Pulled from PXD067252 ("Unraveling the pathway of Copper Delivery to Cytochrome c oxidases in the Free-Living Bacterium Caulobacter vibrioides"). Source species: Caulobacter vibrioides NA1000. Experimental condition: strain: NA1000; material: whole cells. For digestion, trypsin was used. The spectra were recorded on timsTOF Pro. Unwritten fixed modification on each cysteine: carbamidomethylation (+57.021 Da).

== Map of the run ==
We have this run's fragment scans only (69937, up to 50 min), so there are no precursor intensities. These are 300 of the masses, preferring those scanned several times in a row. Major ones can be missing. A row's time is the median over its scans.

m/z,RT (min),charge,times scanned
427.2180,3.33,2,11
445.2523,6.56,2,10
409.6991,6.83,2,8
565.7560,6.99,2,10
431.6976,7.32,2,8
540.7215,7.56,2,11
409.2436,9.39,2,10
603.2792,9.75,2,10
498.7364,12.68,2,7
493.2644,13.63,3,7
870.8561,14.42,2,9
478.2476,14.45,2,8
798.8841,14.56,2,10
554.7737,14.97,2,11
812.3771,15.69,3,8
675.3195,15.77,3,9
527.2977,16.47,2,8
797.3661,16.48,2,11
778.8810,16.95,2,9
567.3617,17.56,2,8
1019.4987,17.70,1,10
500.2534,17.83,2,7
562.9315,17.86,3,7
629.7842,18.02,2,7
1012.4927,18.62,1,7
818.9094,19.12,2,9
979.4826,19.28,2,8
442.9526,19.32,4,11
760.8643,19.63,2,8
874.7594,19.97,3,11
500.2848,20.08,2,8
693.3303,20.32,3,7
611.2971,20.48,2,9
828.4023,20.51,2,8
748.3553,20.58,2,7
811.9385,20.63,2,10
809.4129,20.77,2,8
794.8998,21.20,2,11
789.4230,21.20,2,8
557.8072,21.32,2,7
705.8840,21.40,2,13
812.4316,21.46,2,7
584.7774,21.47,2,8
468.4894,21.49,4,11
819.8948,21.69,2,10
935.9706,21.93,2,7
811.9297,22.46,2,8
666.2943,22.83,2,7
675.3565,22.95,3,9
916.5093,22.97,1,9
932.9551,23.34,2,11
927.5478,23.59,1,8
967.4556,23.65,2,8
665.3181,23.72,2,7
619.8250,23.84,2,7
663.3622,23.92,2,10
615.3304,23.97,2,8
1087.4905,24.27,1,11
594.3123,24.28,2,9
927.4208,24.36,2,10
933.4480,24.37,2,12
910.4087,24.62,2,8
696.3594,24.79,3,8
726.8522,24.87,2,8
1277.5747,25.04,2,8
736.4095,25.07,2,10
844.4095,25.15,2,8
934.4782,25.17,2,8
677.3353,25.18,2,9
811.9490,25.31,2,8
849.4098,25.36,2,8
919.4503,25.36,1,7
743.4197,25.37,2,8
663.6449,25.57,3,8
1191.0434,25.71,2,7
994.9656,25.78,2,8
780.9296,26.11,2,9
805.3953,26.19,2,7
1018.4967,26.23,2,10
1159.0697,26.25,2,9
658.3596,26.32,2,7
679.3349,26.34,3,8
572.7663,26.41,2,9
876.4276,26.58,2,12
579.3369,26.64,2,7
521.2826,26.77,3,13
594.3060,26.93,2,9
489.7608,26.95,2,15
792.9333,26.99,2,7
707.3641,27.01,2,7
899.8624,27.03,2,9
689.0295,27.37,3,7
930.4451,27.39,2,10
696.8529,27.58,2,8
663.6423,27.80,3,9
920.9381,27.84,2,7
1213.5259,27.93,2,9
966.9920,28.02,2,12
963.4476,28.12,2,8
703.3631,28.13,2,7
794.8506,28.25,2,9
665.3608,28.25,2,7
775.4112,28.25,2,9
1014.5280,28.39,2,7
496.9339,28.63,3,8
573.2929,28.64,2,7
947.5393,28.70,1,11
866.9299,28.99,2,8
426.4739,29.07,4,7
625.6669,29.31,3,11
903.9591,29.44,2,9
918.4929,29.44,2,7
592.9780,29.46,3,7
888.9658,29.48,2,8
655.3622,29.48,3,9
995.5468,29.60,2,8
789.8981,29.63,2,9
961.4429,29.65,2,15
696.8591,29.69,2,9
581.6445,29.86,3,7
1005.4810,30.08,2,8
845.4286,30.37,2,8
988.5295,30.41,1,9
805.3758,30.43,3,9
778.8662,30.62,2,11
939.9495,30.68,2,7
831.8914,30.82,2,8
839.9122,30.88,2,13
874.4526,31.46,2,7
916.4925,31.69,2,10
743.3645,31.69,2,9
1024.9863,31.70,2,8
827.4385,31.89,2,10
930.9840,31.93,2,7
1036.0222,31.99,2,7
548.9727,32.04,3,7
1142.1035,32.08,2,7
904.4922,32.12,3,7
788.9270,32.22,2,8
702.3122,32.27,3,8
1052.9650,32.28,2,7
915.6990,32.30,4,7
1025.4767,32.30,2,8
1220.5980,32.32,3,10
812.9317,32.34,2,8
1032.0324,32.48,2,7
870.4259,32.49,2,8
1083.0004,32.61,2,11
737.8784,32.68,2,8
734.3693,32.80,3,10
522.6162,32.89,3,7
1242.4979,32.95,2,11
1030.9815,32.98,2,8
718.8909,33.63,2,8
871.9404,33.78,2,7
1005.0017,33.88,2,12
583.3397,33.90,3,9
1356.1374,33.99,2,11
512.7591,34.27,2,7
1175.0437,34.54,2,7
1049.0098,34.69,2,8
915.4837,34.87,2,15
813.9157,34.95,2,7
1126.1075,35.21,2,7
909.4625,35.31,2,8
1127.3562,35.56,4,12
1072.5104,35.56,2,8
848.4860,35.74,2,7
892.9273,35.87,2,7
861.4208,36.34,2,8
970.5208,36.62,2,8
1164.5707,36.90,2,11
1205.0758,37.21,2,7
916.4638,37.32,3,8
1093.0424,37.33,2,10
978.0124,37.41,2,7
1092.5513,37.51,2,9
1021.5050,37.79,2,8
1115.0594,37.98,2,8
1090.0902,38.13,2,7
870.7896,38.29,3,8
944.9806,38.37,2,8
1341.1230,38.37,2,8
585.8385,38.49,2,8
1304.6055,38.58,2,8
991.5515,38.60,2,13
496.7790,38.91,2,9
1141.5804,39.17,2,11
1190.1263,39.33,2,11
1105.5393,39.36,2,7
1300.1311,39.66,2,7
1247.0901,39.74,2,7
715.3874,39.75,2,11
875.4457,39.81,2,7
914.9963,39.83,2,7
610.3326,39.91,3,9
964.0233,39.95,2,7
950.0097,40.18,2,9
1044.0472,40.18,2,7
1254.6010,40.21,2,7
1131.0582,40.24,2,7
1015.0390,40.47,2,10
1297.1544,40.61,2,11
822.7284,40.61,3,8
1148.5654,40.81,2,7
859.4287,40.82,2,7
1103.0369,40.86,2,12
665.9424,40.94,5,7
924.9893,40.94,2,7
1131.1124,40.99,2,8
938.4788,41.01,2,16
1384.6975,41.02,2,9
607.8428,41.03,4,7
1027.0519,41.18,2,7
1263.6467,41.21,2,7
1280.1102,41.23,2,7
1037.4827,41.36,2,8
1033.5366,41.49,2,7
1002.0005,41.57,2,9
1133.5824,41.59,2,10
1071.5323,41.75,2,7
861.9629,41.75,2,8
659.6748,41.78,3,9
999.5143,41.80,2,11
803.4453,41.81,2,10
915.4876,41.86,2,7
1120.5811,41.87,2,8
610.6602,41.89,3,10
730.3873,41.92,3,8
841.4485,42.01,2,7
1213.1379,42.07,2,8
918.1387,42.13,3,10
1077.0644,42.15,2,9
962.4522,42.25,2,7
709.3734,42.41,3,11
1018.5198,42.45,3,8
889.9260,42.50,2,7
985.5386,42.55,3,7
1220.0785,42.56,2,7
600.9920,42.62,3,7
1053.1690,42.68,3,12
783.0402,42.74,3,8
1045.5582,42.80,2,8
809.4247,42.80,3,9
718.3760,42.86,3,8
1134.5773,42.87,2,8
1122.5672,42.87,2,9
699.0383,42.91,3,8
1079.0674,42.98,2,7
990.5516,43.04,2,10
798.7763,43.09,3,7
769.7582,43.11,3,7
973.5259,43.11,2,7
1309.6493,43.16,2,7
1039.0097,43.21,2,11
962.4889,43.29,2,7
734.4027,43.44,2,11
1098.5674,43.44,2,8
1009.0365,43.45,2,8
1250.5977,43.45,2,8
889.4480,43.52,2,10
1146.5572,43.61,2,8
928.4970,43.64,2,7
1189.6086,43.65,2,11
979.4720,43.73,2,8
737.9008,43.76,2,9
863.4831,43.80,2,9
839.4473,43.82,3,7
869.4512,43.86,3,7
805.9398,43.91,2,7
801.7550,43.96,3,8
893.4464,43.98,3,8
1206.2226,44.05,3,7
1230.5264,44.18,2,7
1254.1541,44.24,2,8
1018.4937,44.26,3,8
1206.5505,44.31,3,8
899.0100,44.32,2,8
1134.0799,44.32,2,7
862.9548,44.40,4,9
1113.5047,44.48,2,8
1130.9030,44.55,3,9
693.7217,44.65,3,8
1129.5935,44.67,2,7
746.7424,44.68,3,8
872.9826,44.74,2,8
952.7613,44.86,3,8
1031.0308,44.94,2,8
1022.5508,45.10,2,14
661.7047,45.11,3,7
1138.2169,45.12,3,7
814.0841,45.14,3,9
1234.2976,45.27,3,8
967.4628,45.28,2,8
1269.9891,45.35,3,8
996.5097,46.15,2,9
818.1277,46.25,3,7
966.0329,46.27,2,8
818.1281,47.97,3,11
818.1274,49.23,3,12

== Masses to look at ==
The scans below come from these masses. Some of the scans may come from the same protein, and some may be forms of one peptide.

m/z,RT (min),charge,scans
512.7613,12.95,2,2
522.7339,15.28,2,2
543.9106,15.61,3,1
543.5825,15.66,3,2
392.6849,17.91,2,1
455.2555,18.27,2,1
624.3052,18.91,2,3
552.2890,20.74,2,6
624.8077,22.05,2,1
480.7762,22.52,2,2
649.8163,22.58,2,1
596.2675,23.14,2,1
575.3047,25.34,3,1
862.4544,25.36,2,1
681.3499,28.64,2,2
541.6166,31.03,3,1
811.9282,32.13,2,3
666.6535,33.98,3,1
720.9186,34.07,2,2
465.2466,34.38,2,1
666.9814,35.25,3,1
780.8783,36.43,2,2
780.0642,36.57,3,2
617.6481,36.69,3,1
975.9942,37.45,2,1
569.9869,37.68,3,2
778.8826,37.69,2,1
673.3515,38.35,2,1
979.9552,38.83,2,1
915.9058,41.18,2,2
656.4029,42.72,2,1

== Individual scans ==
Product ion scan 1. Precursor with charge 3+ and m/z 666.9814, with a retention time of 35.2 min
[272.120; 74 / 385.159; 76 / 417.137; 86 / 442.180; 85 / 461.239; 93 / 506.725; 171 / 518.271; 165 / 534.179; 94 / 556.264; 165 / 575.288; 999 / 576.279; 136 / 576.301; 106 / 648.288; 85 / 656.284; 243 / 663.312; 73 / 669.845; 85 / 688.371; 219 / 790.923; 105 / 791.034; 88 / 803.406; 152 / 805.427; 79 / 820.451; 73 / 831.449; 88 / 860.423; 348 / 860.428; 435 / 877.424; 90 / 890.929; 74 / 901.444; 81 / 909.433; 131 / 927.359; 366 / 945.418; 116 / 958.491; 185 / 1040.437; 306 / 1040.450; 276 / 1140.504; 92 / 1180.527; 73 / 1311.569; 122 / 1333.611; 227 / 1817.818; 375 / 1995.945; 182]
Annotation:
y4: 461.239
y5: 518.271
y6: 575.288
y7: 688.371
y8: 803.406
y9: 860.423
y17 2+: 790.923
b10: 927.359
b11: 1040.450
b14: 1311.569
b14 2+: 656.284
Rank 1: MDGN[Deamidated]HSGGLGLVGDIGGTNAR
Reliability: moderate, 80%
Other contenders: anything else [very weak, 20%]
From: Glucokinase (glk, B8GXA8), if the peptide is right

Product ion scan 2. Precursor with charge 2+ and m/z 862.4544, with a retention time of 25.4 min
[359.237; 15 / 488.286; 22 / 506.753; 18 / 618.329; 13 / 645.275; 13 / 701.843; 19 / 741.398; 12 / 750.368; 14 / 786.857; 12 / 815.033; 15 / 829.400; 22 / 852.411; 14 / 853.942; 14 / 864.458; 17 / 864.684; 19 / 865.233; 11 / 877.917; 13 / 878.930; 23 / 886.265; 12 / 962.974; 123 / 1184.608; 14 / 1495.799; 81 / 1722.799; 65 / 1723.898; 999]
Annotation:
y3: 359.237
y4: 488.286
y13: 1495.799
y8-H2O 2+: 506.753
precursor-NH3 2+: 853.942
precursor: 1723.898
Rank 1: VEPLSPAQREEEIAR
Reliability: weak, 60%
Other contenders: anything else [weak, 40%]
From: DNA repair protein RecN (CCNA_02062, A0A0H3C835), if the peptide is right

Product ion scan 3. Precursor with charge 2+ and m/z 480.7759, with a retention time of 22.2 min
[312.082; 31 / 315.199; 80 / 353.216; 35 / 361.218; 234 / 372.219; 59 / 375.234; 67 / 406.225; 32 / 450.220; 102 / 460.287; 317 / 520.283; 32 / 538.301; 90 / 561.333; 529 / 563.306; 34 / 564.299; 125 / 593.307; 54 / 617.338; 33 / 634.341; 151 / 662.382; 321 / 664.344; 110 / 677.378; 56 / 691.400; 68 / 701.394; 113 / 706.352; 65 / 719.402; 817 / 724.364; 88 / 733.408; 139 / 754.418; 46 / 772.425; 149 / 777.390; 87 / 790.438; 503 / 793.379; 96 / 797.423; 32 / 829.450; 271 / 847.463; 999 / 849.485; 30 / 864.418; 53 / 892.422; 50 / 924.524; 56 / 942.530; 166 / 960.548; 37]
Annotation:
y3: 361.218
y4: 460.287
y5: 561.333
y6: 662.382
y7: 719.402
y8: 790.438
y9: 847.463
y7-H2O: 701.394
y8-H2O: 772.425
y9-H2O: 829.450
precursor: 960.548
Rank 1: LGAGTTVSVR
Reliability: very strong, 99%
From: Histidine protein kinase DivJ (divJ, Q03228)

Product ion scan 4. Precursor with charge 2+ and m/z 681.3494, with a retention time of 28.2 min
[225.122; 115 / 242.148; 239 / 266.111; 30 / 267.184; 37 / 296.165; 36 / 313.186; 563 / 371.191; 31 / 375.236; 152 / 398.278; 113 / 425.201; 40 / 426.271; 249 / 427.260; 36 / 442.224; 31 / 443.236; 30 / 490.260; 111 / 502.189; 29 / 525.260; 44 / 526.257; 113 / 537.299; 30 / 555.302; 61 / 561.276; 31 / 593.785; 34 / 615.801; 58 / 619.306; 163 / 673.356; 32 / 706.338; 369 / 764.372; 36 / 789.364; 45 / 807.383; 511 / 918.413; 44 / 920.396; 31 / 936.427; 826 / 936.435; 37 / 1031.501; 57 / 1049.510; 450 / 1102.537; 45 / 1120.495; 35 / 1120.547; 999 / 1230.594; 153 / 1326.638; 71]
Annotation:
y3: 375.236
y4: 490.260
y5: 619.306
y6: 706.338
y7: 807.383
y8: 936.427
y9: 1049.510
y9 2+: 525.260
y10: 1120.547
b2: 242.148
b3: 313.186
b4: 426.271
y7-H2O: 789.364
y8-H2O: 918.413
y9-H2O: 1031.501
y10-H2O: 1102.537
y11-H2O: 1230.594
y11-H2O 2+: 615.801
b2-NH3: 225.122
b5-H2O: 537.299
a4: 398.278
Rank 1: LQAIETSEDSLR
Reliability: very strong, 99%
From: DNA repair protein RecN (CCNA_02062, A0A0H3C835)

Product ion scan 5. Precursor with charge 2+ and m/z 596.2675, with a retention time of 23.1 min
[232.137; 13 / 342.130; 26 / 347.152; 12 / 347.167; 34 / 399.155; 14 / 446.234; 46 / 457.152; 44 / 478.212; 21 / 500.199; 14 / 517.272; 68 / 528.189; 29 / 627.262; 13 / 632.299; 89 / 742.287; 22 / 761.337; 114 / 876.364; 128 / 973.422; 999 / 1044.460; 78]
Annotation:
y2: 232.137
y3: 347.167
y4: 446.234
y5: 517.272
y6: 632.299
y7: 761.337
y8: 876.364
y9: 973.422
y10: 1044.460
y9-H2O 2+: 478.212
int PDE: 342.130
int PDED: 457.152
int PDEDA: 528.189
int PDEDAV: 627.262
Rank 1: FAPDEDAVDGR
Reliability: very strong, 99%
From: Uncharacterized protein (CCNA_01520, A0A0H3C9L7)

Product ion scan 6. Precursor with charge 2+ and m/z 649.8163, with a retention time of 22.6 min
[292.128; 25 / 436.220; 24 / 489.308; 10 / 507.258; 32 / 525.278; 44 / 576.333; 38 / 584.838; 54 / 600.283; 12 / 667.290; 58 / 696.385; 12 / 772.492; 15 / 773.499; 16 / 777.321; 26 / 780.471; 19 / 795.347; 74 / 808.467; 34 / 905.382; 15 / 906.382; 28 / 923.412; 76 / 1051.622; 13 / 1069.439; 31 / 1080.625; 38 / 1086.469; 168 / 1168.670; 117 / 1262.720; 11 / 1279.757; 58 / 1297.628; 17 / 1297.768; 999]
Annotation:
y4: 436.220
y5: 507.258
y6: 667.290
y7: 795.347
y8: 923.412
y9: 1086.469
y10 2+: 600.283
y8-NH3: 906.382
y9-NH3: 1069.439
Rank 1: VLYQQCAGTMK
Reliability: very strong, 99%
From: Succinic semialdehyde dehydrogenase (CCNA_03242, A0A0H3CEE2)

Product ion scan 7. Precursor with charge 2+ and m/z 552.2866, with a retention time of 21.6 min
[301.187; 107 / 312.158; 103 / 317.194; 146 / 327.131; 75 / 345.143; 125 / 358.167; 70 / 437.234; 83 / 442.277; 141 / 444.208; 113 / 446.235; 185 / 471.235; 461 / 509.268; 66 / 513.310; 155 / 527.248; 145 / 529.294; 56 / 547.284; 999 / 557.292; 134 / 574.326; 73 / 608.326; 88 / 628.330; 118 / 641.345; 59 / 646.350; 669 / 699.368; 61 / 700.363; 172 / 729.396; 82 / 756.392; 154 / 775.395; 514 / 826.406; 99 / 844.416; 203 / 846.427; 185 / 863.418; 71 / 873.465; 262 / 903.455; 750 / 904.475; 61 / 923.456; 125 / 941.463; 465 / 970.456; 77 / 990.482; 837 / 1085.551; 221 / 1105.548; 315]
Annotation:
y3: 317.194
y4: 446.235
y5: 547.284
y6: 646.350
y7: 775.395
y8: 846.427
y9: 903.455
y10: 990.482
b6: 557.292
a6: 529.294
int SGAE: 345.143
Rank 1: LSGAEVTEAAR
Reliability: very strong, 99%
From: DNA repair protein RecN (CCNA_02062, A0A0H3C835)

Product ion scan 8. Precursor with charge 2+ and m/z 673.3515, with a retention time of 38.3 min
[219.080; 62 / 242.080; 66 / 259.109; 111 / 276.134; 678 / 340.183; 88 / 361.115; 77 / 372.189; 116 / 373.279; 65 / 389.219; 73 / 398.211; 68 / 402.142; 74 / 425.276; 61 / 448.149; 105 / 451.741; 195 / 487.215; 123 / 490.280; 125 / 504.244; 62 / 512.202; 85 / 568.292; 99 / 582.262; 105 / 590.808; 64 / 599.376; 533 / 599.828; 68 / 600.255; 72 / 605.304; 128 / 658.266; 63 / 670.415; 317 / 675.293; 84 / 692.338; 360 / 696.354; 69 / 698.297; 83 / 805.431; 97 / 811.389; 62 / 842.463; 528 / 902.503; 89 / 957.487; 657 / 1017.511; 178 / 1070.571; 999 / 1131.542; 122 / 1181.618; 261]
Annotation:
y3: 373.279
y5: 599.376
y6: 670.415
y8: 842.463
y9: 957.487
y10: 1070.571
y11 2+: 599.828
b2: 276.134
b3: 389.219
b4: 504.244
y11-NH3: 1181.618
y11-H2O 2+: 590.808
b2-NH3: 259.109
b3-NH3: 372.189
b4-NH3: 487.215
Rank 1: FQIDGDAPELLK
Reliability: very strong, 99%
From: Aldo-keto reductase family protein (CCNA_02590, A0A0H3C9H2)

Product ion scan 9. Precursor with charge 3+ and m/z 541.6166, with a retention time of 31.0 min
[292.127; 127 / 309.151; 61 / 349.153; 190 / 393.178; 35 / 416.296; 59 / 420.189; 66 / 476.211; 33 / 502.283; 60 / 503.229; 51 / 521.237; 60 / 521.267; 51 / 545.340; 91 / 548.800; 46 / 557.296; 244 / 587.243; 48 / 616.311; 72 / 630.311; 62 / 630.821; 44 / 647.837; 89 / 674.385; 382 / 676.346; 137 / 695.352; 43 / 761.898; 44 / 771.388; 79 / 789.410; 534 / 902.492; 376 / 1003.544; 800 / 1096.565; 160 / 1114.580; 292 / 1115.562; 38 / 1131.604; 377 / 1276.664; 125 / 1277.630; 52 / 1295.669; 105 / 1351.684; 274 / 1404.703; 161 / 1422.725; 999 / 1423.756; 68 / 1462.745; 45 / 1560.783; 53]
Annotation:
y3: 416.296
y4: 545.340
y5: 674.385
y6: 789.410
y7: 902.492
y8: 1003.544
y9: 1131.604
y10 2+: 647.837
y11: 1351.684
y11 2+: 676.346
y12: 1422.725
y9-NH3: 1114.580
y9-H2O 2+: 557.296
y10-H2O: 1276.664
y10-NH3: 1277.630
y12-H2O: 1404.703
int YQ: 292.127
int GYQ: 349.153
int YQT: 393.178
int AGYQ: 420.189
Rank 1: TVAGYQTLDEELKR
Reliability: very strong, 99%
From: Transcription elongation factor GreA (greA, B8H1V7)

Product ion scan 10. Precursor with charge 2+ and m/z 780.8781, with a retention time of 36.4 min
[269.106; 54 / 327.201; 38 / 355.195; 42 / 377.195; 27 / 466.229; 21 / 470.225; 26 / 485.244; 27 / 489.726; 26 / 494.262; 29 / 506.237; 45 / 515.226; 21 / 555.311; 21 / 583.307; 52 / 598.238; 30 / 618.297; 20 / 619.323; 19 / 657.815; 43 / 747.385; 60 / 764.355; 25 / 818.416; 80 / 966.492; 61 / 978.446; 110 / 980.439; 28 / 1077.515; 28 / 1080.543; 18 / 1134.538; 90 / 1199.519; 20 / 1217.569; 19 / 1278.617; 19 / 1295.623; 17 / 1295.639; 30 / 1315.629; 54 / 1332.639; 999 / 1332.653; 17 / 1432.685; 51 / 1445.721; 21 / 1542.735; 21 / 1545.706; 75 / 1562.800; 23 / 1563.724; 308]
Annotation:
y3: 377.195
y4: 506.237
y5: 619.323
y6: 747.385
y7: 818.416
y8: 978.446
y8 2+: 489.726
y9: 1077.515
y10: 1134.538
y11 2+: 618.297
y12: 1332.639
y13: 1445.721
b6: 583.307
y11-H2O: 1217.569
y12-H2O 2+: 657.815
b5-H2O: 466.229
a6: 555.311
int PTGV: 355.195
int PTGVC: 515.226
Rank 1: DLPTGVCAQIEMAR
Reliability: very strong, 99%
From: Aldo-keto reductase family protein (CCNA_02590, A0A0H3C9H2)

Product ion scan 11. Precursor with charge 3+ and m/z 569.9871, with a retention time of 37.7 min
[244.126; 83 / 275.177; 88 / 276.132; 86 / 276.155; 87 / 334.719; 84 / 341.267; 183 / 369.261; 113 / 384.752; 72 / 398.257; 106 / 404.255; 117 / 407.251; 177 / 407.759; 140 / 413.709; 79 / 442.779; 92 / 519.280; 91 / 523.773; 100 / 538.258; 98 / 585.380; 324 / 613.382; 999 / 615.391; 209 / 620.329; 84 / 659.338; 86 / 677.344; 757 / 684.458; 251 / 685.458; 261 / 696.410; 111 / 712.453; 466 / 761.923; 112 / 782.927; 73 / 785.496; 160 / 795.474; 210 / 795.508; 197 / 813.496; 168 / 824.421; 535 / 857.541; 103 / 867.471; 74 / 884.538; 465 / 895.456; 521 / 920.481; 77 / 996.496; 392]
Annotation:
y2: 276.155
y3: 404.255
y4: 519.280
y5: 620.329
y6: 677.344
y7: 824.421
y8: 895.456
y9: 996.496
b3: 369.261
b5: 613.382
b6: 712.453
b7: 813.496
b7 2+: 407.251
b8: 884.538
b8 2+: 442.779
y6-H2O: 659.338
b7-H2O: 795.474
a3: 341.267
a6: 684.458
Rank 1: LRVPFVTAFGTDKEK
Reliability: very strong, 99%
From: Small-conductance mechanosensitive channel (CCNA_03095, A0A0H3CBE1)

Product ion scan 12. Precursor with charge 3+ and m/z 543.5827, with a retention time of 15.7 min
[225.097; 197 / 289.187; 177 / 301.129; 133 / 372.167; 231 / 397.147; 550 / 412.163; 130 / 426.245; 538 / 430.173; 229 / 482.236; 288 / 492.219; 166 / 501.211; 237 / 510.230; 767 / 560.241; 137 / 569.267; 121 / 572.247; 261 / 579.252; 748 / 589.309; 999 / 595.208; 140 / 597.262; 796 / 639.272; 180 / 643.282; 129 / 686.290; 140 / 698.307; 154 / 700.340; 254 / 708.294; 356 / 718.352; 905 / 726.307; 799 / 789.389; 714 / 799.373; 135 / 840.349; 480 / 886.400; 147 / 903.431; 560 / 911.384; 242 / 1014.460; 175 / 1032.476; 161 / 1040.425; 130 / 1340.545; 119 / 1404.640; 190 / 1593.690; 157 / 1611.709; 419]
Annotation:
y3: 289.187
y4: 426.245
y5: 589.309
y6: 718.352
y7: 789.389
y8: 903.431
y9: 1032.476
y13: 1404.640
b2: 225.097
b4: 397.147
b5: 510.230
b6: 597.262
b7: 726.307
b8: 840.349
b9: 911.384
b10: 1040.425
b12: 1340.545
y6-H2O: 700.340
y8-NH3: 886.400
y9-H2O: 1014.460
b5-H2O: 492.219
b6-H2O: 579.252
b7-H2O: 708.294
b8-NH3 2+: 412.163
a5: 482.236
a6: 569.267
a7: 698.307
int YH: 301.129
int YHA: 372.167
int EYH: 430.173
int AEYH: 501.211
Rank 1: SHGDLSENAEYHAAK
Reliability: very strong, 98%
From: Transcription elongation factor GreA (greA, B8H1V7)

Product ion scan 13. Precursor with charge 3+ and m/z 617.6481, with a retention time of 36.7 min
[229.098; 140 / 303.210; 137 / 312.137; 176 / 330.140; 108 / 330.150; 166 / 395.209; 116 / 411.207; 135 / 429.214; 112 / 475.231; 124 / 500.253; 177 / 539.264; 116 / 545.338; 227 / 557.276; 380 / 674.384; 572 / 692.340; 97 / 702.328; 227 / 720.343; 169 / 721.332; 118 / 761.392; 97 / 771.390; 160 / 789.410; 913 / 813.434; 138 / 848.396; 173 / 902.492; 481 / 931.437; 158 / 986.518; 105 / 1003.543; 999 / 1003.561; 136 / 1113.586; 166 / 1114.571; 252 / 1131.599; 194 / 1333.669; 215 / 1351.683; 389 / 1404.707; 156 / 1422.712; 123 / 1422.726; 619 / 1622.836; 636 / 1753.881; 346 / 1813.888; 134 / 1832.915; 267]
Relative to scan 9, this peptide measures about 228.09 Da heavier. Recurring here: scan 9's y4, y5, y6, y7, y8, y9, y11 and y12.
Annotation:
y2: 303.210
y4: 545.338
y5: 674.384
y6: 789.410
y6 2+: 395.209
y7: 902.492
y8: 1003.543
y9: 1131.599
y11: 1351.683
y12: 1422.726
y13 2+: 761.392
y14: 1622.836
y15: 1753.881
b2: 229.098
b3: 330.150
b4: 429.214
b5: 500.253
b6: 557.276
b7: 720.343
b8: 848.396
y6-H2O: 771.390
y8-NH3: 986.518
y9-H2O: 1113.586
y9-NH3: 1114.571
y11-H2O: 1333.669
y12-H2O: 1404.707
b3-H2O: 312.137
b4-H2O: 411.207
b6-H2O: 539.264
b7-H2O: 702.328
b9-H2O: 931.437
a7: 692.340
Rank 1: PMTVAGYQTLDEELKR
Reliability: very strong, 99%
From: Transcription elongation factor GreA (greA, B8H1V7)

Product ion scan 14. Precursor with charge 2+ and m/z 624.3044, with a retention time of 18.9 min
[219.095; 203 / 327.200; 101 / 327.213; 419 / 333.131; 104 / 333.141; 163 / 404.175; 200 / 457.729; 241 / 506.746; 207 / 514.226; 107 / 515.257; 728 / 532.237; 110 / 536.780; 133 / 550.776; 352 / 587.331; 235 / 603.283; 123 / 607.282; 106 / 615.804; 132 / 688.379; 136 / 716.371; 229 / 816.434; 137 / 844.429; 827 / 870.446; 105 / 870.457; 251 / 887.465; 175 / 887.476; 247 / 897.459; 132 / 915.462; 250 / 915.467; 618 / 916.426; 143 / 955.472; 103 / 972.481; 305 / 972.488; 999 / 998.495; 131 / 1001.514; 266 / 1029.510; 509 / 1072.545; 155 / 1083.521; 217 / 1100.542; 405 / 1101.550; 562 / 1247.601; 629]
Annotation:
y2: 219.095
y4: 333.141
y5: 404.175
y6: 532.237
b3: 327.213
b5: 587.331
b6: 716.371
b7: 844.429
b8: 915.467
b9: 972.488
b10: 1029.510
b10 2+: 515.257
b11: 1100.542
b11 2+: 550.776
y6-H2O: 514.226
b8-H2O: 897.459
b10-NH3 2+: 506.746
b11-NH3: 1083.521
a6: 688.379
a7: 816.434
a8: 887.476
a10: 1001.514
a11: 1072.545
precursor: 1247.601
Rank 1: LGRPYEQAGGAE
Reliability: very strong, 99%
From: Histidine protein kinase DivJ (divJ, Q03228)

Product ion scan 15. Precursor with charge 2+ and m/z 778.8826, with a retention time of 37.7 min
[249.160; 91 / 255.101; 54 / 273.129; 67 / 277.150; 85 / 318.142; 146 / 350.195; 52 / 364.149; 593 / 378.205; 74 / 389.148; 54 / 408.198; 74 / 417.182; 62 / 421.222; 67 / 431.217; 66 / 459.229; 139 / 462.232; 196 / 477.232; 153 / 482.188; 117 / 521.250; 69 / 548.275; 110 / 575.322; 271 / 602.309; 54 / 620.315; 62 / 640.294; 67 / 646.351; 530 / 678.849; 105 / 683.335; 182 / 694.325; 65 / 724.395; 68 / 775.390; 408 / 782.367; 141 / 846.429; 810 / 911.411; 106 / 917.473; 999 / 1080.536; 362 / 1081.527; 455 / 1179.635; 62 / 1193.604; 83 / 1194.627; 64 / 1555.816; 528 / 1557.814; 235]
Annotation:
y4: 462.232
y5: 575.322
y6: 646.351
y7: 775.390
y8: 846.429
y9: 917.473
y9 2+: 459.229
y10: 1080.536
y11: 1193.604
y12 2+: 678.849
b3: 364.149
b4: 477.232
b5: 640.294
b7: 782.367
b8: 911.411
Rank 1: EAYLYAAEALSAER
Reliability: very strong, 98%
From: DNA repair protein RecN (CCNA_02062, A0A0H3C835)

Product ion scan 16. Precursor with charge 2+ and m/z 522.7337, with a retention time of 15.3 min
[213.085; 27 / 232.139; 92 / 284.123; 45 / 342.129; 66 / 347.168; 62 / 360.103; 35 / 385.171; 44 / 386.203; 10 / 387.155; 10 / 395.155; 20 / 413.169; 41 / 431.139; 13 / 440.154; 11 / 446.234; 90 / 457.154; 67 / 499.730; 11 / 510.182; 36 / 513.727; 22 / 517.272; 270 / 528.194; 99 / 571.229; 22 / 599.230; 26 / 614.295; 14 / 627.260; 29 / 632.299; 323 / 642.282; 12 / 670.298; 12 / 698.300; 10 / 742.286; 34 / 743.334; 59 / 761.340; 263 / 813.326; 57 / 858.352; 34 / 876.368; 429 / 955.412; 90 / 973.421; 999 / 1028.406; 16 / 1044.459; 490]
Compared with scan 5, this peptide measures about 147.07 Da lighter. Shared peaks include scan 5's y2, y3, y4, y5, y6, y7, y8 and y9.
Annotation:
y2: 232.139
y3: 347.168
y4: 446.234
y5: 517.272
y6: 632.299
y7: 761.340
y8: 876.368
y9: 973.421
b3: 284.123
b4: 413.169
b5: 528.194
b6: 599.230
b7: 698.300
b8: 813.326
y6-H2O: 614.295
y7-H2O: 743.334
y8-H2O: 858.352
y9-H2O: 955.412
b4-H2O: 395.155
b5-H2O: 510.182
a4: 385.171
precursor-H2O 2+: 513.727
precursor: 1044.459
int PD: 213.085
int PDE: 342.129
int DED: 360.103
int DEDA: 431.139
int PDED: 457.154
int PDEDAV: 627.260
Rank 1: APDEDAVDGR
Reliability: very strong, 99%
From: Uncharacterized protein (CCNA_01520, A0A0H3C9L7)

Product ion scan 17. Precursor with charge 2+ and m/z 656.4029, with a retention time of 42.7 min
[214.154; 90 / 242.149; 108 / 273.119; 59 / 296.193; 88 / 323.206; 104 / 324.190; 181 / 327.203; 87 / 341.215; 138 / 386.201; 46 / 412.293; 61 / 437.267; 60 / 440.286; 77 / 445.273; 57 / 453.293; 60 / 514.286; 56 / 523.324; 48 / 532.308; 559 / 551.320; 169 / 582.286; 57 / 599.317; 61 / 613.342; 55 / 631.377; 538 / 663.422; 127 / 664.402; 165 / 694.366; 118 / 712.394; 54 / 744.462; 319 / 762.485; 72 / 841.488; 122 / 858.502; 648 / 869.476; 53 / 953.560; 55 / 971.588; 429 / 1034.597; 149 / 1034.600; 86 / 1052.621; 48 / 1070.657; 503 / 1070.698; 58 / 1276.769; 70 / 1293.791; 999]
Annotation:
y4: 445.273
y5: 532.308
y6: 631.377
y7: 744.462
y8: 858.502
y9: 971.588
y10: 1070.657
b2: 242.149
b3: 341.215
b3-H2O: 323.206
b3-NH3: 324.190
b5-NH3: 551.320
b6-H2O: 663.422
b6-NH3: 664.402
b7-H2O: 762.485
b10-H2O: 1034.600
a2: 214.154
int SNA: 273.119
int VLN: 327.203
int SNAL: 386.201
int IVLN: 440.286
Rank 1: QIVLNLVSNALK
Reliability: very strong, 99%
From: Histidine protein kinase DivJ (divJ, Q03228)

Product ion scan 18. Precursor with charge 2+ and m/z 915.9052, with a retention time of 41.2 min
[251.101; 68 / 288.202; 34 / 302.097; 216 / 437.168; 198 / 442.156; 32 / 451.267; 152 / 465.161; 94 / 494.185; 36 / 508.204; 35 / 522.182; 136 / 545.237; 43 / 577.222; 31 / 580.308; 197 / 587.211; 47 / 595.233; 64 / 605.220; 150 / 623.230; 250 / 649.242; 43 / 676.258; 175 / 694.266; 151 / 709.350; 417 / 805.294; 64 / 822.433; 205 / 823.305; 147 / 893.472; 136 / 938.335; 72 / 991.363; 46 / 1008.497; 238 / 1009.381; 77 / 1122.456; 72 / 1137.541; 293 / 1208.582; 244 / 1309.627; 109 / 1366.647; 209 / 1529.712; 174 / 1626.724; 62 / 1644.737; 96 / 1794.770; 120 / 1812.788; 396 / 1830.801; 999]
Annotation:
y2: 288.202
y3: 451.267
y4: 580.308
y5: 709.350
y6: 822.433
y7: 893.472
y8: 1008.497
y9: 1137.541
y10: 1208.582
y11: 1309.627
y12: 1366.647
y13: 1529.712
y14: 1644.737
b3: 302.097
b4: 465.161
b5: 522.182
b6: 623.230
b7: 694.266
b8: 823.305
b9: 938.335
b10: 1009.381
b11: 1122.456
y14-H2O: 1626.724
b6-H2O: 605.220
b7-H2O: 676.258
b8-H2O: 805.294
b10-H2O: 991.363
a4: 437.168
a5: 494.185
a6: 595.233
precursor: 1830.801
Rank 1: GEDYGTAEDAIEEYLR
Reliability: very strong, 99%
From: Glucokinase (glk, B8GXA8)

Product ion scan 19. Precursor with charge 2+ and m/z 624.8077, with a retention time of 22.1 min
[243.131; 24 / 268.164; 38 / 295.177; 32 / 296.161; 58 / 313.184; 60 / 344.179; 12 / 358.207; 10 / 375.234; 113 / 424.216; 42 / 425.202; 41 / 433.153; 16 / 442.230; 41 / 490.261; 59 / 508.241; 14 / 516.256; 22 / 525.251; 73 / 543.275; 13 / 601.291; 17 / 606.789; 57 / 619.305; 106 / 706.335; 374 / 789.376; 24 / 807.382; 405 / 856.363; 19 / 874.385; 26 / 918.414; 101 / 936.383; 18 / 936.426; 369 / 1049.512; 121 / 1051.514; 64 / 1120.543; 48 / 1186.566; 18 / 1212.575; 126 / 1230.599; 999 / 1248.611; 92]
Against scan 4, the neutral mass is about 113.08 Da lighter. Recurring here: scan 4's y4, y5, y6, y7, y8, y9, y9 2+ and y10. Moved by the same mass: that scan's b4 to 313.184 (b3 here).
Annotation:
y3: 375.234
y4: 490.261
y5: 619.305
y6: 706.335
y7: 807.382
y8: 936.426
y9: 1049.512
y9 2+: 525.251
y10: 1120.543
b3: 313.184
b4: 442.230
b5: 543.275
b8: 874.385
y3-NH3: 358.207
y5-H2O: 601.291
y7-H2O: 789.376
y8-H2O: 918.414
y9-H2O 2+: 516.256
b3-H2O: 295.177
b3-NH3: 296.161
b4-H2O: 424.216
b4-NH3: 425.202
b8-H2O: 856.363
precursor: 1248.611
int IE: 243.131
int IET: 344.179
int TSED: 433.153
Rank 1: QAIETSEDSLR
Reliability: very strong, 99%
From: DNA repair protein RecN (CCNA_02062, A0A0H3C835)

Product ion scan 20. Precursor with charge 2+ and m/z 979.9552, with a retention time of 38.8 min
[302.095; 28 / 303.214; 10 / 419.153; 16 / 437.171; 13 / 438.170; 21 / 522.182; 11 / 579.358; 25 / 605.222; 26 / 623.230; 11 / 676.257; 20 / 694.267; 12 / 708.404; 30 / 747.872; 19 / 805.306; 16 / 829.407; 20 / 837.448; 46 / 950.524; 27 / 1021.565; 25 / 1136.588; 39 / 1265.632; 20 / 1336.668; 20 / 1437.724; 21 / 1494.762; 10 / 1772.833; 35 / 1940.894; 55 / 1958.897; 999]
Compared with scan 18, this peptide measures about 128.10 Da heavier. Shared peaks include that scan's b3, b5, b6 and b7. Shifted by that mass: scan 18's y3 to 579.358 (y4 here), y4 to 708.404 (y5 here), y5 to 837.448 (y6 here), y6 to 950.524 (y7 here), y7 to 1021.565 (y8 here).
Annotation:
y2: 303.214
y4: 579.358
y5: 708.404
y6: 837.448
y7: 950.524
y8: 1021.565
y9: 1136.588
y10: 1265.632
y11: 1336.668
y12: 1437.724
y13 2+: 747.872
y14 2+: 829.407
y15: 1772.833
b3: 302.095
b5: 522.182
b6: 623.230
b7: 694.267
b6-H2O: 605.222
b7-H2O: 676.257
b8-H2O: 805.306
precursor: 1958.897
Rank 1: GEDYGTAEDAIEEYLRK
Reliability: very strong, 99%
From: Glucokinase (glk, B8GXA8)

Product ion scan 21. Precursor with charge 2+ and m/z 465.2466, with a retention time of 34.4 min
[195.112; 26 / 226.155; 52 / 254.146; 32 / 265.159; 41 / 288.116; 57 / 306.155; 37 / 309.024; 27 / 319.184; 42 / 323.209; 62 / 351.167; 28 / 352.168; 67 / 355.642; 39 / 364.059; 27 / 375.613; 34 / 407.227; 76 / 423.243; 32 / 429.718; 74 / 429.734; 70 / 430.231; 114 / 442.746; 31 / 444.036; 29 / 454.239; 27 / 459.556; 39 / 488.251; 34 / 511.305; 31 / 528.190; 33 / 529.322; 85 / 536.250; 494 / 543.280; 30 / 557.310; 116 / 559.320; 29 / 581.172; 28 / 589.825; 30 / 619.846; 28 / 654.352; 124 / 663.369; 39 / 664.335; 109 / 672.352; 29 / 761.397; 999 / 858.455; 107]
Annotation:
y2: 352.168
y4: 536.250
y5: 664.335
y6: 761.397
y7: 858.455
y7 2+: 429.734
int PP: 195.112
int PK: 226.155
int PPK: 323.209
int PKPSF: 557.310
Rank 1: APPKPSFW
Reliability: strong, 95%
From: Aldo-keto reductase family protein (CCNA_02590, A0A0H3C9H2)

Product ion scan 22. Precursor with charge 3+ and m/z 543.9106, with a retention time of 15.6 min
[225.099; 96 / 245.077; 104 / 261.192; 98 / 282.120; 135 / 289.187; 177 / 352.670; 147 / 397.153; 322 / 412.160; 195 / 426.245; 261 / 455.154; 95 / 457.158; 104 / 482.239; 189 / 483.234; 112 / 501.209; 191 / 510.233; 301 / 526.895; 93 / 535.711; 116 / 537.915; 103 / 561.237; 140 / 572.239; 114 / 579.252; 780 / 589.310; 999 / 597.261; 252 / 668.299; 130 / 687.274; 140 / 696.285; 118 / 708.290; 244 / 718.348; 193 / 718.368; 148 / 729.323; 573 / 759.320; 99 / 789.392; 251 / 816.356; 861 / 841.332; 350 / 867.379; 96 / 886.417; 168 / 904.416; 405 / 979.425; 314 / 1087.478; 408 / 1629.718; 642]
Against scan 12, this peptide measures about 0.98 Da heavier. Shared peaks include scan 12's b2, b5, b6, y3, y4, y5, y6 and y7. Shifted by that mass: that scan's b8 to 841.332, y8 to 904.416.
Annotation:
y3: 289.187
y4: 426.245
y5: 589.310
y6: 718.348
y7: 789.392
y8: 904.416
b2: 225.099
b3: 282.120
b5: 510.233
b6: 597.261
b8: 841.332
b6-H2O: 579.252
b7-H2O: 708.290
b8-H2O 2+: 412.160
a5: 482.239
precursor: 1629.718
int EN[Deamidated]: 245.077
int AEYH: 501.209
Rank 1: SHGDLSEN[Deamidated]AEYHAAK
Reliability: very strong, 99%
From: Transcription elongation factor GreA (greA, B8H1V7)

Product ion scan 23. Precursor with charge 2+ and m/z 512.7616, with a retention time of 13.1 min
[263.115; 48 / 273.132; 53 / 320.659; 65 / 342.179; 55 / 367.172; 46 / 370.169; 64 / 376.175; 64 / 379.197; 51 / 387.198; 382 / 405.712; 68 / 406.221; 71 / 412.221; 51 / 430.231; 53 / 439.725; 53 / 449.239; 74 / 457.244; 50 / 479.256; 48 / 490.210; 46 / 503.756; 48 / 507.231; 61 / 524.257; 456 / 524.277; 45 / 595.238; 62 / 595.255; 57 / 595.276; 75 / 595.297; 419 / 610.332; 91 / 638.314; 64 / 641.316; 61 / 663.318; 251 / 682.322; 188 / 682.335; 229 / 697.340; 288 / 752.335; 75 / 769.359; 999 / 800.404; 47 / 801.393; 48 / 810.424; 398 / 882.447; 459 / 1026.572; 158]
Annotation:
y3: 387.198
y4: 524.257
y5: 595.297
y6: 682.322
y7: 769.359
y8: 882.447
b5: 430.231
b7: 638.314
y3-NH3: 370.169
y4-NH3: 507.231
y7-NH3: 752.335
y7-H2O 2+: 376.175
b5-H2O: 412.221
a7: 610.332
precursor-H2O 2+: 503.756
Rank 1: AALSSAHPDR
Reliability: very strong, 99%
From: DnaJ-like protein djlA (CCNA_02218, A0A0H3C8I2)

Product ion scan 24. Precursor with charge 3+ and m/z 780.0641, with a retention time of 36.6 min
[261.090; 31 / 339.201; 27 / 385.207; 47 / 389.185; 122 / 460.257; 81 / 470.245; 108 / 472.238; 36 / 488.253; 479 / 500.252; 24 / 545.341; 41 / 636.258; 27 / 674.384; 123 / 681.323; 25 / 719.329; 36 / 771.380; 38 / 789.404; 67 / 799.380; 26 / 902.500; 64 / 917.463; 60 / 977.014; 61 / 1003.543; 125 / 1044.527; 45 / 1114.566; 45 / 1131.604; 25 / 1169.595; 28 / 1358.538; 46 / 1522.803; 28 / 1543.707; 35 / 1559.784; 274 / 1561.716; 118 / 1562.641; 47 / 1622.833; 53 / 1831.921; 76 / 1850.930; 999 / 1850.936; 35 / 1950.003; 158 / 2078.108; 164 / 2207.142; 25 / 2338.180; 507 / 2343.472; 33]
Compared with scan 13, this peptide measures about 487.25 Da heavier. Shared peaks include scan 13's y4, y5, y6, y7, y8, y9 and y14. Shifted by that mass: scan 13's b6 to 1044.527 (b10 here).
Annotation:
y4: 545.341
y5: 674.384
y6: 789.404
y7: 902.500
y8: 1003.543
y9: 1131.604
y14: 1622.833
y16: 1850.930
y17: 1950.003
y18: 2078.108
y19: 2207.142
b2: 261.090
b3: 389.185
b4: 488.253
b10: 1044.527
y9-NH3: 1114.566
y16-NH3 2+: 917.463
b4-H2O: 470.245
b7-H2O: 799.380
a4: 460.257
precursor 2+: 1169.595
precursor: 2338.180
int PMTVA: 500.252
Rank 1: MEKVPMTVAGYQTLDEELKR
Reliability: very strong, 99%
From: Transcription elongation factor GreA (greA, B8H1V7)

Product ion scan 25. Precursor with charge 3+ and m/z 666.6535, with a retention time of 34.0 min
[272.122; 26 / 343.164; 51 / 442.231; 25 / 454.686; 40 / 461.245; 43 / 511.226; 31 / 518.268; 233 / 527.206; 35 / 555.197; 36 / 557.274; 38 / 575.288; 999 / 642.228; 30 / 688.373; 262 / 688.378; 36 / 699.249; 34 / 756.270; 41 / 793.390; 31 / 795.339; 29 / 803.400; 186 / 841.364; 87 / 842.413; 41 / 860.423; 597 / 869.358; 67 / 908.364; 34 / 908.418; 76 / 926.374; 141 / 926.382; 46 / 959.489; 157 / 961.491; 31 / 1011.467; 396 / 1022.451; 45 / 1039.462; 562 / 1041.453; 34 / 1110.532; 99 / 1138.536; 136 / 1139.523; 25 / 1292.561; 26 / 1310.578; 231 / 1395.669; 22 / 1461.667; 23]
Annotation:
y4: 461.245
y5: 518.268
y6: 575.288
y7: 688.373
y8: 803.400
y9: 860.423
y10: 959.489
b5: 555.197
b6: 642.228
b7: 699.249
b8: 756.270
b9: 869.358
b10: 926.382
b11: 1039.462
b12: 1138.536
b14: 1310.578
y6-H2O: 557.274
y9-H2O: 842.413
b10-H2O: 908.364
b10-H2O 2+: 454.686
b11-H2O 2+: 511.226
b14-H2O: 1292.561
a5: 527.206
a9: 841.364
a11: 1011.467
a12: 1110.532
int VGD: 272.122
Rank 1: MDGNHSGGLGLVGDIGGTNAR
Reliability: very strong, 99%
From: Glucokinase (glk, B8GXA8)

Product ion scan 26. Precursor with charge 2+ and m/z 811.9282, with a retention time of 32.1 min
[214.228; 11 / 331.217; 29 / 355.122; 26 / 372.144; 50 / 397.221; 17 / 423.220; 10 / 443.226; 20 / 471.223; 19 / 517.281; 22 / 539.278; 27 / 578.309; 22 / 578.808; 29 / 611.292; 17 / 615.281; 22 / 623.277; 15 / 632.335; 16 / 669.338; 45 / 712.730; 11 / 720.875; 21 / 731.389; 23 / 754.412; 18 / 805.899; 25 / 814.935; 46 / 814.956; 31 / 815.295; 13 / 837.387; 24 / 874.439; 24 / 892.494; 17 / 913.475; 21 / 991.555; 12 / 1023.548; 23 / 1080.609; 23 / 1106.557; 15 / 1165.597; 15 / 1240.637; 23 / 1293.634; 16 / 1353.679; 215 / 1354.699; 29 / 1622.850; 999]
Annotation:
y2: 331.217
y4: 517.281
y6: 731.389
y12: 1353.679
b9: 892.494
b10: 991.555
b11: 1106.557
y5-NH3: 615.281
b7-H2O: 632.335
precursor: 1622.850
Rank 1: GVLPPGELEVDADRR
Reliability: strong, 90%
From: Histidine protein kinase DivJ (divJ, Q03228)

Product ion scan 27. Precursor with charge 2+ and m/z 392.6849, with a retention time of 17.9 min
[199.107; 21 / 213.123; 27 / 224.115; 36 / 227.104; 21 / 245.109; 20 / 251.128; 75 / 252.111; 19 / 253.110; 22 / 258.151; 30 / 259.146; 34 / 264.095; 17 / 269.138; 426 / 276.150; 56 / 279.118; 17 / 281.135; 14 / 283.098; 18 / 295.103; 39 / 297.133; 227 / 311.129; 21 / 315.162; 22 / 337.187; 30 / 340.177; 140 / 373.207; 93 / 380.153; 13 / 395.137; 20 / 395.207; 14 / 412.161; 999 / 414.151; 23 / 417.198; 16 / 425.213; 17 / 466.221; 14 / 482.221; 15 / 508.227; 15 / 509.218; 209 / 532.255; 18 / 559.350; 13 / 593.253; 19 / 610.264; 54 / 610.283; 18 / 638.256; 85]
Annotation: none made
Rank 1: not identified

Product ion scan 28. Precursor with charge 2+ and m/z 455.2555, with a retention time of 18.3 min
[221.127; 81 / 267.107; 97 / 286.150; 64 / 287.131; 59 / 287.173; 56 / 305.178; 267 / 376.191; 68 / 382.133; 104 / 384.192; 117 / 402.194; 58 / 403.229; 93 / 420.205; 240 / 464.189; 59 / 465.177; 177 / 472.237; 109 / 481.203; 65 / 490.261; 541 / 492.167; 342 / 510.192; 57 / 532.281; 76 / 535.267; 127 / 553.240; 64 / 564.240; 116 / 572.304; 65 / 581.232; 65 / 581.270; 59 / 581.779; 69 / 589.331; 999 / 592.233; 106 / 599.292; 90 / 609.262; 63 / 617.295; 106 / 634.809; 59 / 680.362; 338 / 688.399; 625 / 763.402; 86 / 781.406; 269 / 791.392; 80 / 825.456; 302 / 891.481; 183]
Annotation:
y3: 305.178
y4: 420.205
y6: 680.362
y7: 781.406
b7: 763.402
y3-H2O: 287.173
y4-H2O: 402.194
Rank 1: KTFIDTGK
Reliability: very strong, 99%
From: Thiol:disulfide interchange protein dsbA (CCNA_00378, A0A0H3C4F0)

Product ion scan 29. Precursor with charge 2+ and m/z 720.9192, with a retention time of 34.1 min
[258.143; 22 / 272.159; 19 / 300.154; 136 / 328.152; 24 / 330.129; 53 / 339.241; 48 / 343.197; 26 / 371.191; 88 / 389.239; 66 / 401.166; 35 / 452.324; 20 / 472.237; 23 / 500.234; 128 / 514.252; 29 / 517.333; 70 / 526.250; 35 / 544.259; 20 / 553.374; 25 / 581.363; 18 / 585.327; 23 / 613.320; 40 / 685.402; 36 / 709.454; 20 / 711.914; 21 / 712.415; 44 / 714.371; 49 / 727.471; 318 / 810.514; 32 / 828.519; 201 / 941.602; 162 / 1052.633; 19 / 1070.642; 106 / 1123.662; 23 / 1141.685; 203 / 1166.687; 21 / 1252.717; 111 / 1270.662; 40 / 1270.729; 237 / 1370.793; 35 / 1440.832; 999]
Annotation:
y3: 389.239
y4: 517.333
y6: 727.471
y7: 828.519
y8: 941.602
y9: 1070.642
y10: 1141.685
y11: 1270.729
y12 2+: 685.402
b3: 300.154
b4: 371.191
b5: 500.234
b6: 613.320
b7: 714.371
y2-H2O: 258.143
y6-H2O: 709.454
y7-H2O: 810.514
y9-H2O: 1052.633
y10-H2O: 1123.662
y11-H2O: 1252.717
a3: 272.159
a4: 343.197
a5: 472.237
a6: 585.327
precursor-H2O 2+: 711.914
precursor-NH3 2+: 712.415
precursor: 1440.832
int EAE: 330.129
int PLK: 339.241
int PLKL: 452.324
int PLKLE: 581.363
Rank 1: AVEAELTPLKLEK
Reliability: very strong, 99%
From: DNA repair protein RecN (CCNA_02062, A0A0H3C835)

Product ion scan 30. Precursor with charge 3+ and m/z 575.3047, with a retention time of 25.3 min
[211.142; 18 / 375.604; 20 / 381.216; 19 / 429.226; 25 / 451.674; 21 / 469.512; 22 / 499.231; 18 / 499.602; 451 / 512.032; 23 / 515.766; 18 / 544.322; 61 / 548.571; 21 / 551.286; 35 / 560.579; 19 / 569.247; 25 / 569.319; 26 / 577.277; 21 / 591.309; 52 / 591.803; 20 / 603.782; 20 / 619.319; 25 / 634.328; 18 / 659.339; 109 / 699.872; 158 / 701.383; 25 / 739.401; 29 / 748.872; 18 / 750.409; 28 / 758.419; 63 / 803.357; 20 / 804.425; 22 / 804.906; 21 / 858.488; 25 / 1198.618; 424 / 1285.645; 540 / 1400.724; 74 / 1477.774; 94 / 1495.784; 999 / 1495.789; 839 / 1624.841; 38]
Annotation:
y8 2+: 515.766
y9 2+: 551.286
y10: 1198.618
y11: 1285.645
y12 2+: 699.872
y13: 1495.784
y14: 1624.841
y11-H2O 2+: 634.328
y13-H2O: 1477.774
y13-H2O 2+: 739.401
b8-H2O: 804.425
int PL: 211.142
Rank 1: VEPLSPAQREEEIAR
Reliability: very strong, 99%
From: DNA repair protein RecN (CCNA_02062, A0A0H3C835)

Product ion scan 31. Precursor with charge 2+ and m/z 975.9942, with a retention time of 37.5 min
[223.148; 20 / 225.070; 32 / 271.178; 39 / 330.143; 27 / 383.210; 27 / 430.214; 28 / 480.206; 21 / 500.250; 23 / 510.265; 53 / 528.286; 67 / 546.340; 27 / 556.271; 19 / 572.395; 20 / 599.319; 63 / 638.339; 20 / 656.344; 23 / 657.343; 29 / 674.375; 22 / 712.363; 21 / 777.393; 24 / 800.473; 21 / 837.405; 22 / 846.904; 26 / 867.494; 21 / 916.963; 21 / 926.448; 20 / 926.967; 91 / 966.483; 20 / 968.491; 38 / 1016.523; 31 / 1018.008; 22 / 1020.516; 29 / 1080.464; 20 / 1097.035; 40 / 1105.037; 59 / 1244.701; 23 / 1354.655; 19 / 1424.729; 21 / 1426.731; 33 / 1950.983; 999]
Annotation:
y5: 674.375
y12 2+: 712.363
y16 2+: 926.448
b5: 528.286
b6: 599.319
b7: 656.344
b5-H2O: 510.265
b7-H2O: 638.339
precursor: 1950.983
Rank 1: VPMTVAGYQ[Deamidated]TLDEELKR
Reliability: weak, 55%
Other contenders: anything else [weak, 45%]
From: Transcription elongation factor GreA (greA, B8H1V7), if the peptide is right

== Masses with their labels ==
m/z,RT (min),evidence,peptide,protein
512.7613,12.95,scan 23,AALSSAHPDR,DnaJ-like protein djlA (A0A0H3C8I2)
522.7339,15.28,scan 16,APDEDAVDGR,Uncharacterized protein (A0A0H3C9L7)
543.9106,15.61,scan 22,SHGDLSEN[Deamidated]AEYHAAK,greA
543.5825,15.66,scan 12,SHGDLSENAEYHAAK,greA
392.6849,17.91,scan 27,no label,-
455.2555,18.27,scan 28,KTFIDTGK,Thiol:disulfide interchange protein dsbA (A0A0H3C4F0)
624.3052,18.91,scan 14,LGRPYEQAGGAE,divJ
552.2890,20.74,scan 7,LSGAEVTEAAR,DNA repair protein RecN (A0A0H3C835)
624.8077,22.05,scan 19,QAIETSEDSLR,DNA repair protein RecN (A0A0H3C835)
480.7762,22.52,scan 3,LGAGTTVSVR,divJ
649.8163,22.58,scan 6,VLYQQCAGTMK,Succinic semialdehyde dehydrogenase (A0A0H3CEE2)
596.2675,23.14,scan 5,FAPDEDAVDGR,Uncharacterized protein (A0A0H3C9L7)
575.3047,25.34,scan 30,VEPLSPAQREEEIAR,DNA repair protein RecN (A0A0H3C835)
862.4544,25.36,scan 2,VEPLSPAQREEEIAR (uncertain),"DNA repair protein RecN (A0A0H3C835), if the peptide is right"
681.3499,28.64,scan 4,LQAIETSEDSLR,DNA repair protein RecN (A0A0H3C835)
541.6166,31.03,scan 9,TVAGYQTLDEELKR,greA
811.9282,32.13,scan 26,GVLPPGELEVDADRR,divJ
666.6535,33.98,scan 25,MDGNHSGGLGLVGDIGGTNAR,glk
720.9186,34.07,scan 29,AVEAELTPLKLEK,DNA repair protein RecN (A0A0H3C835)
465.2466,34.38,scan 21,APPKPSFW,Aldo-keto reductase family protein (A0A0H3C9H2)
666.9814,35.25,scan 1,MDGN[Deamidated]HSGGLGLVGDIGGTNAR (uncertain),"glk, if the peptide is right"
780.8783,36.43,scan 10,DLPTGVCAQIEMAR,Aldo-keto reductase family protein (A0A0H3C9H2)
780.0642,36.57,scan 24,MEKVPMTVAGYQTLDEELKR,greA
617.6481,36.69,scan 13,PMTVAGYQTLDEELKR,greA
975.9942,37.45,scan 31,VPMTVAGYQ[Deamidated]TLDEELKR (uncertain),"greA, if the peptide is right"
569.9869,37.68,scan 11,LRVPFVTAFGTDKEK,Small-conductance mechanosensitive channel (A0A0H3CBE1)
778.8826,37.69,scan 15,EAYLYAAEALSAER,DNA repair protein RecN (A0A0H3C835)
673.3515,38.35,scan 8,FQIDGDAPELLK,Aldo-keto reductase family protein (A0A0H3C9H2)
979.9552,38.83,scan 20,GEDYGTAEDAIEEYLRK,glk
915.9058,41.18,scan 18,GEDYGTAEDAIEEYLR,glk
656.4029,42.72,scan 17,QIVLNLVSNALK,divJ

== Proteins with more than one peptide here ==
- Scans 3, 14, 17 and 26: 4 peptides of Histidine protein kinase DivJ (divJ, Q03228). These scans cover residues 431-445, 449-460, 498-509 and 539-548 of its 597 residues.
- Scans 4, 7, 15, 19, 29 and 30: 6 peptides of DNA repair protein RecN (CCNA_02062, A0A0H3C835). These scans cover residues 343-354, 365-378, 388-400, 531-545 and 547-557 of its 568 residues. Scan 2 may belong here too.
- Scans 5 and 16: 2 peptides of Uncharacterized protein (CCNA_01520, A0A0H3C9L7). These scans cover residues 56-66 of its 124 residues.
- Scans 8, 10 and 21: 3 peptides of Aldo-keto reductase family protein (CCNA_02590, A0A0H3C9H2). These scans cover residues 46-57, 202-209 and 270-283 of its 296 residues.
- Scans 9, 12, 13, 22 and 24: 4 peptides of Transcription elongation factor GreA (greA, B8H1V7). These scans cover residues 1-20 and 38-52 of its 157 residues. Scan 31 may belong here too.
- Scans 18, 20 and 25: 3 peptides of Glucokinase (glk, B8GXA8). These scans cover residues 1-21 and 42-58 of its 331 residues. Scan 1 may belong here too.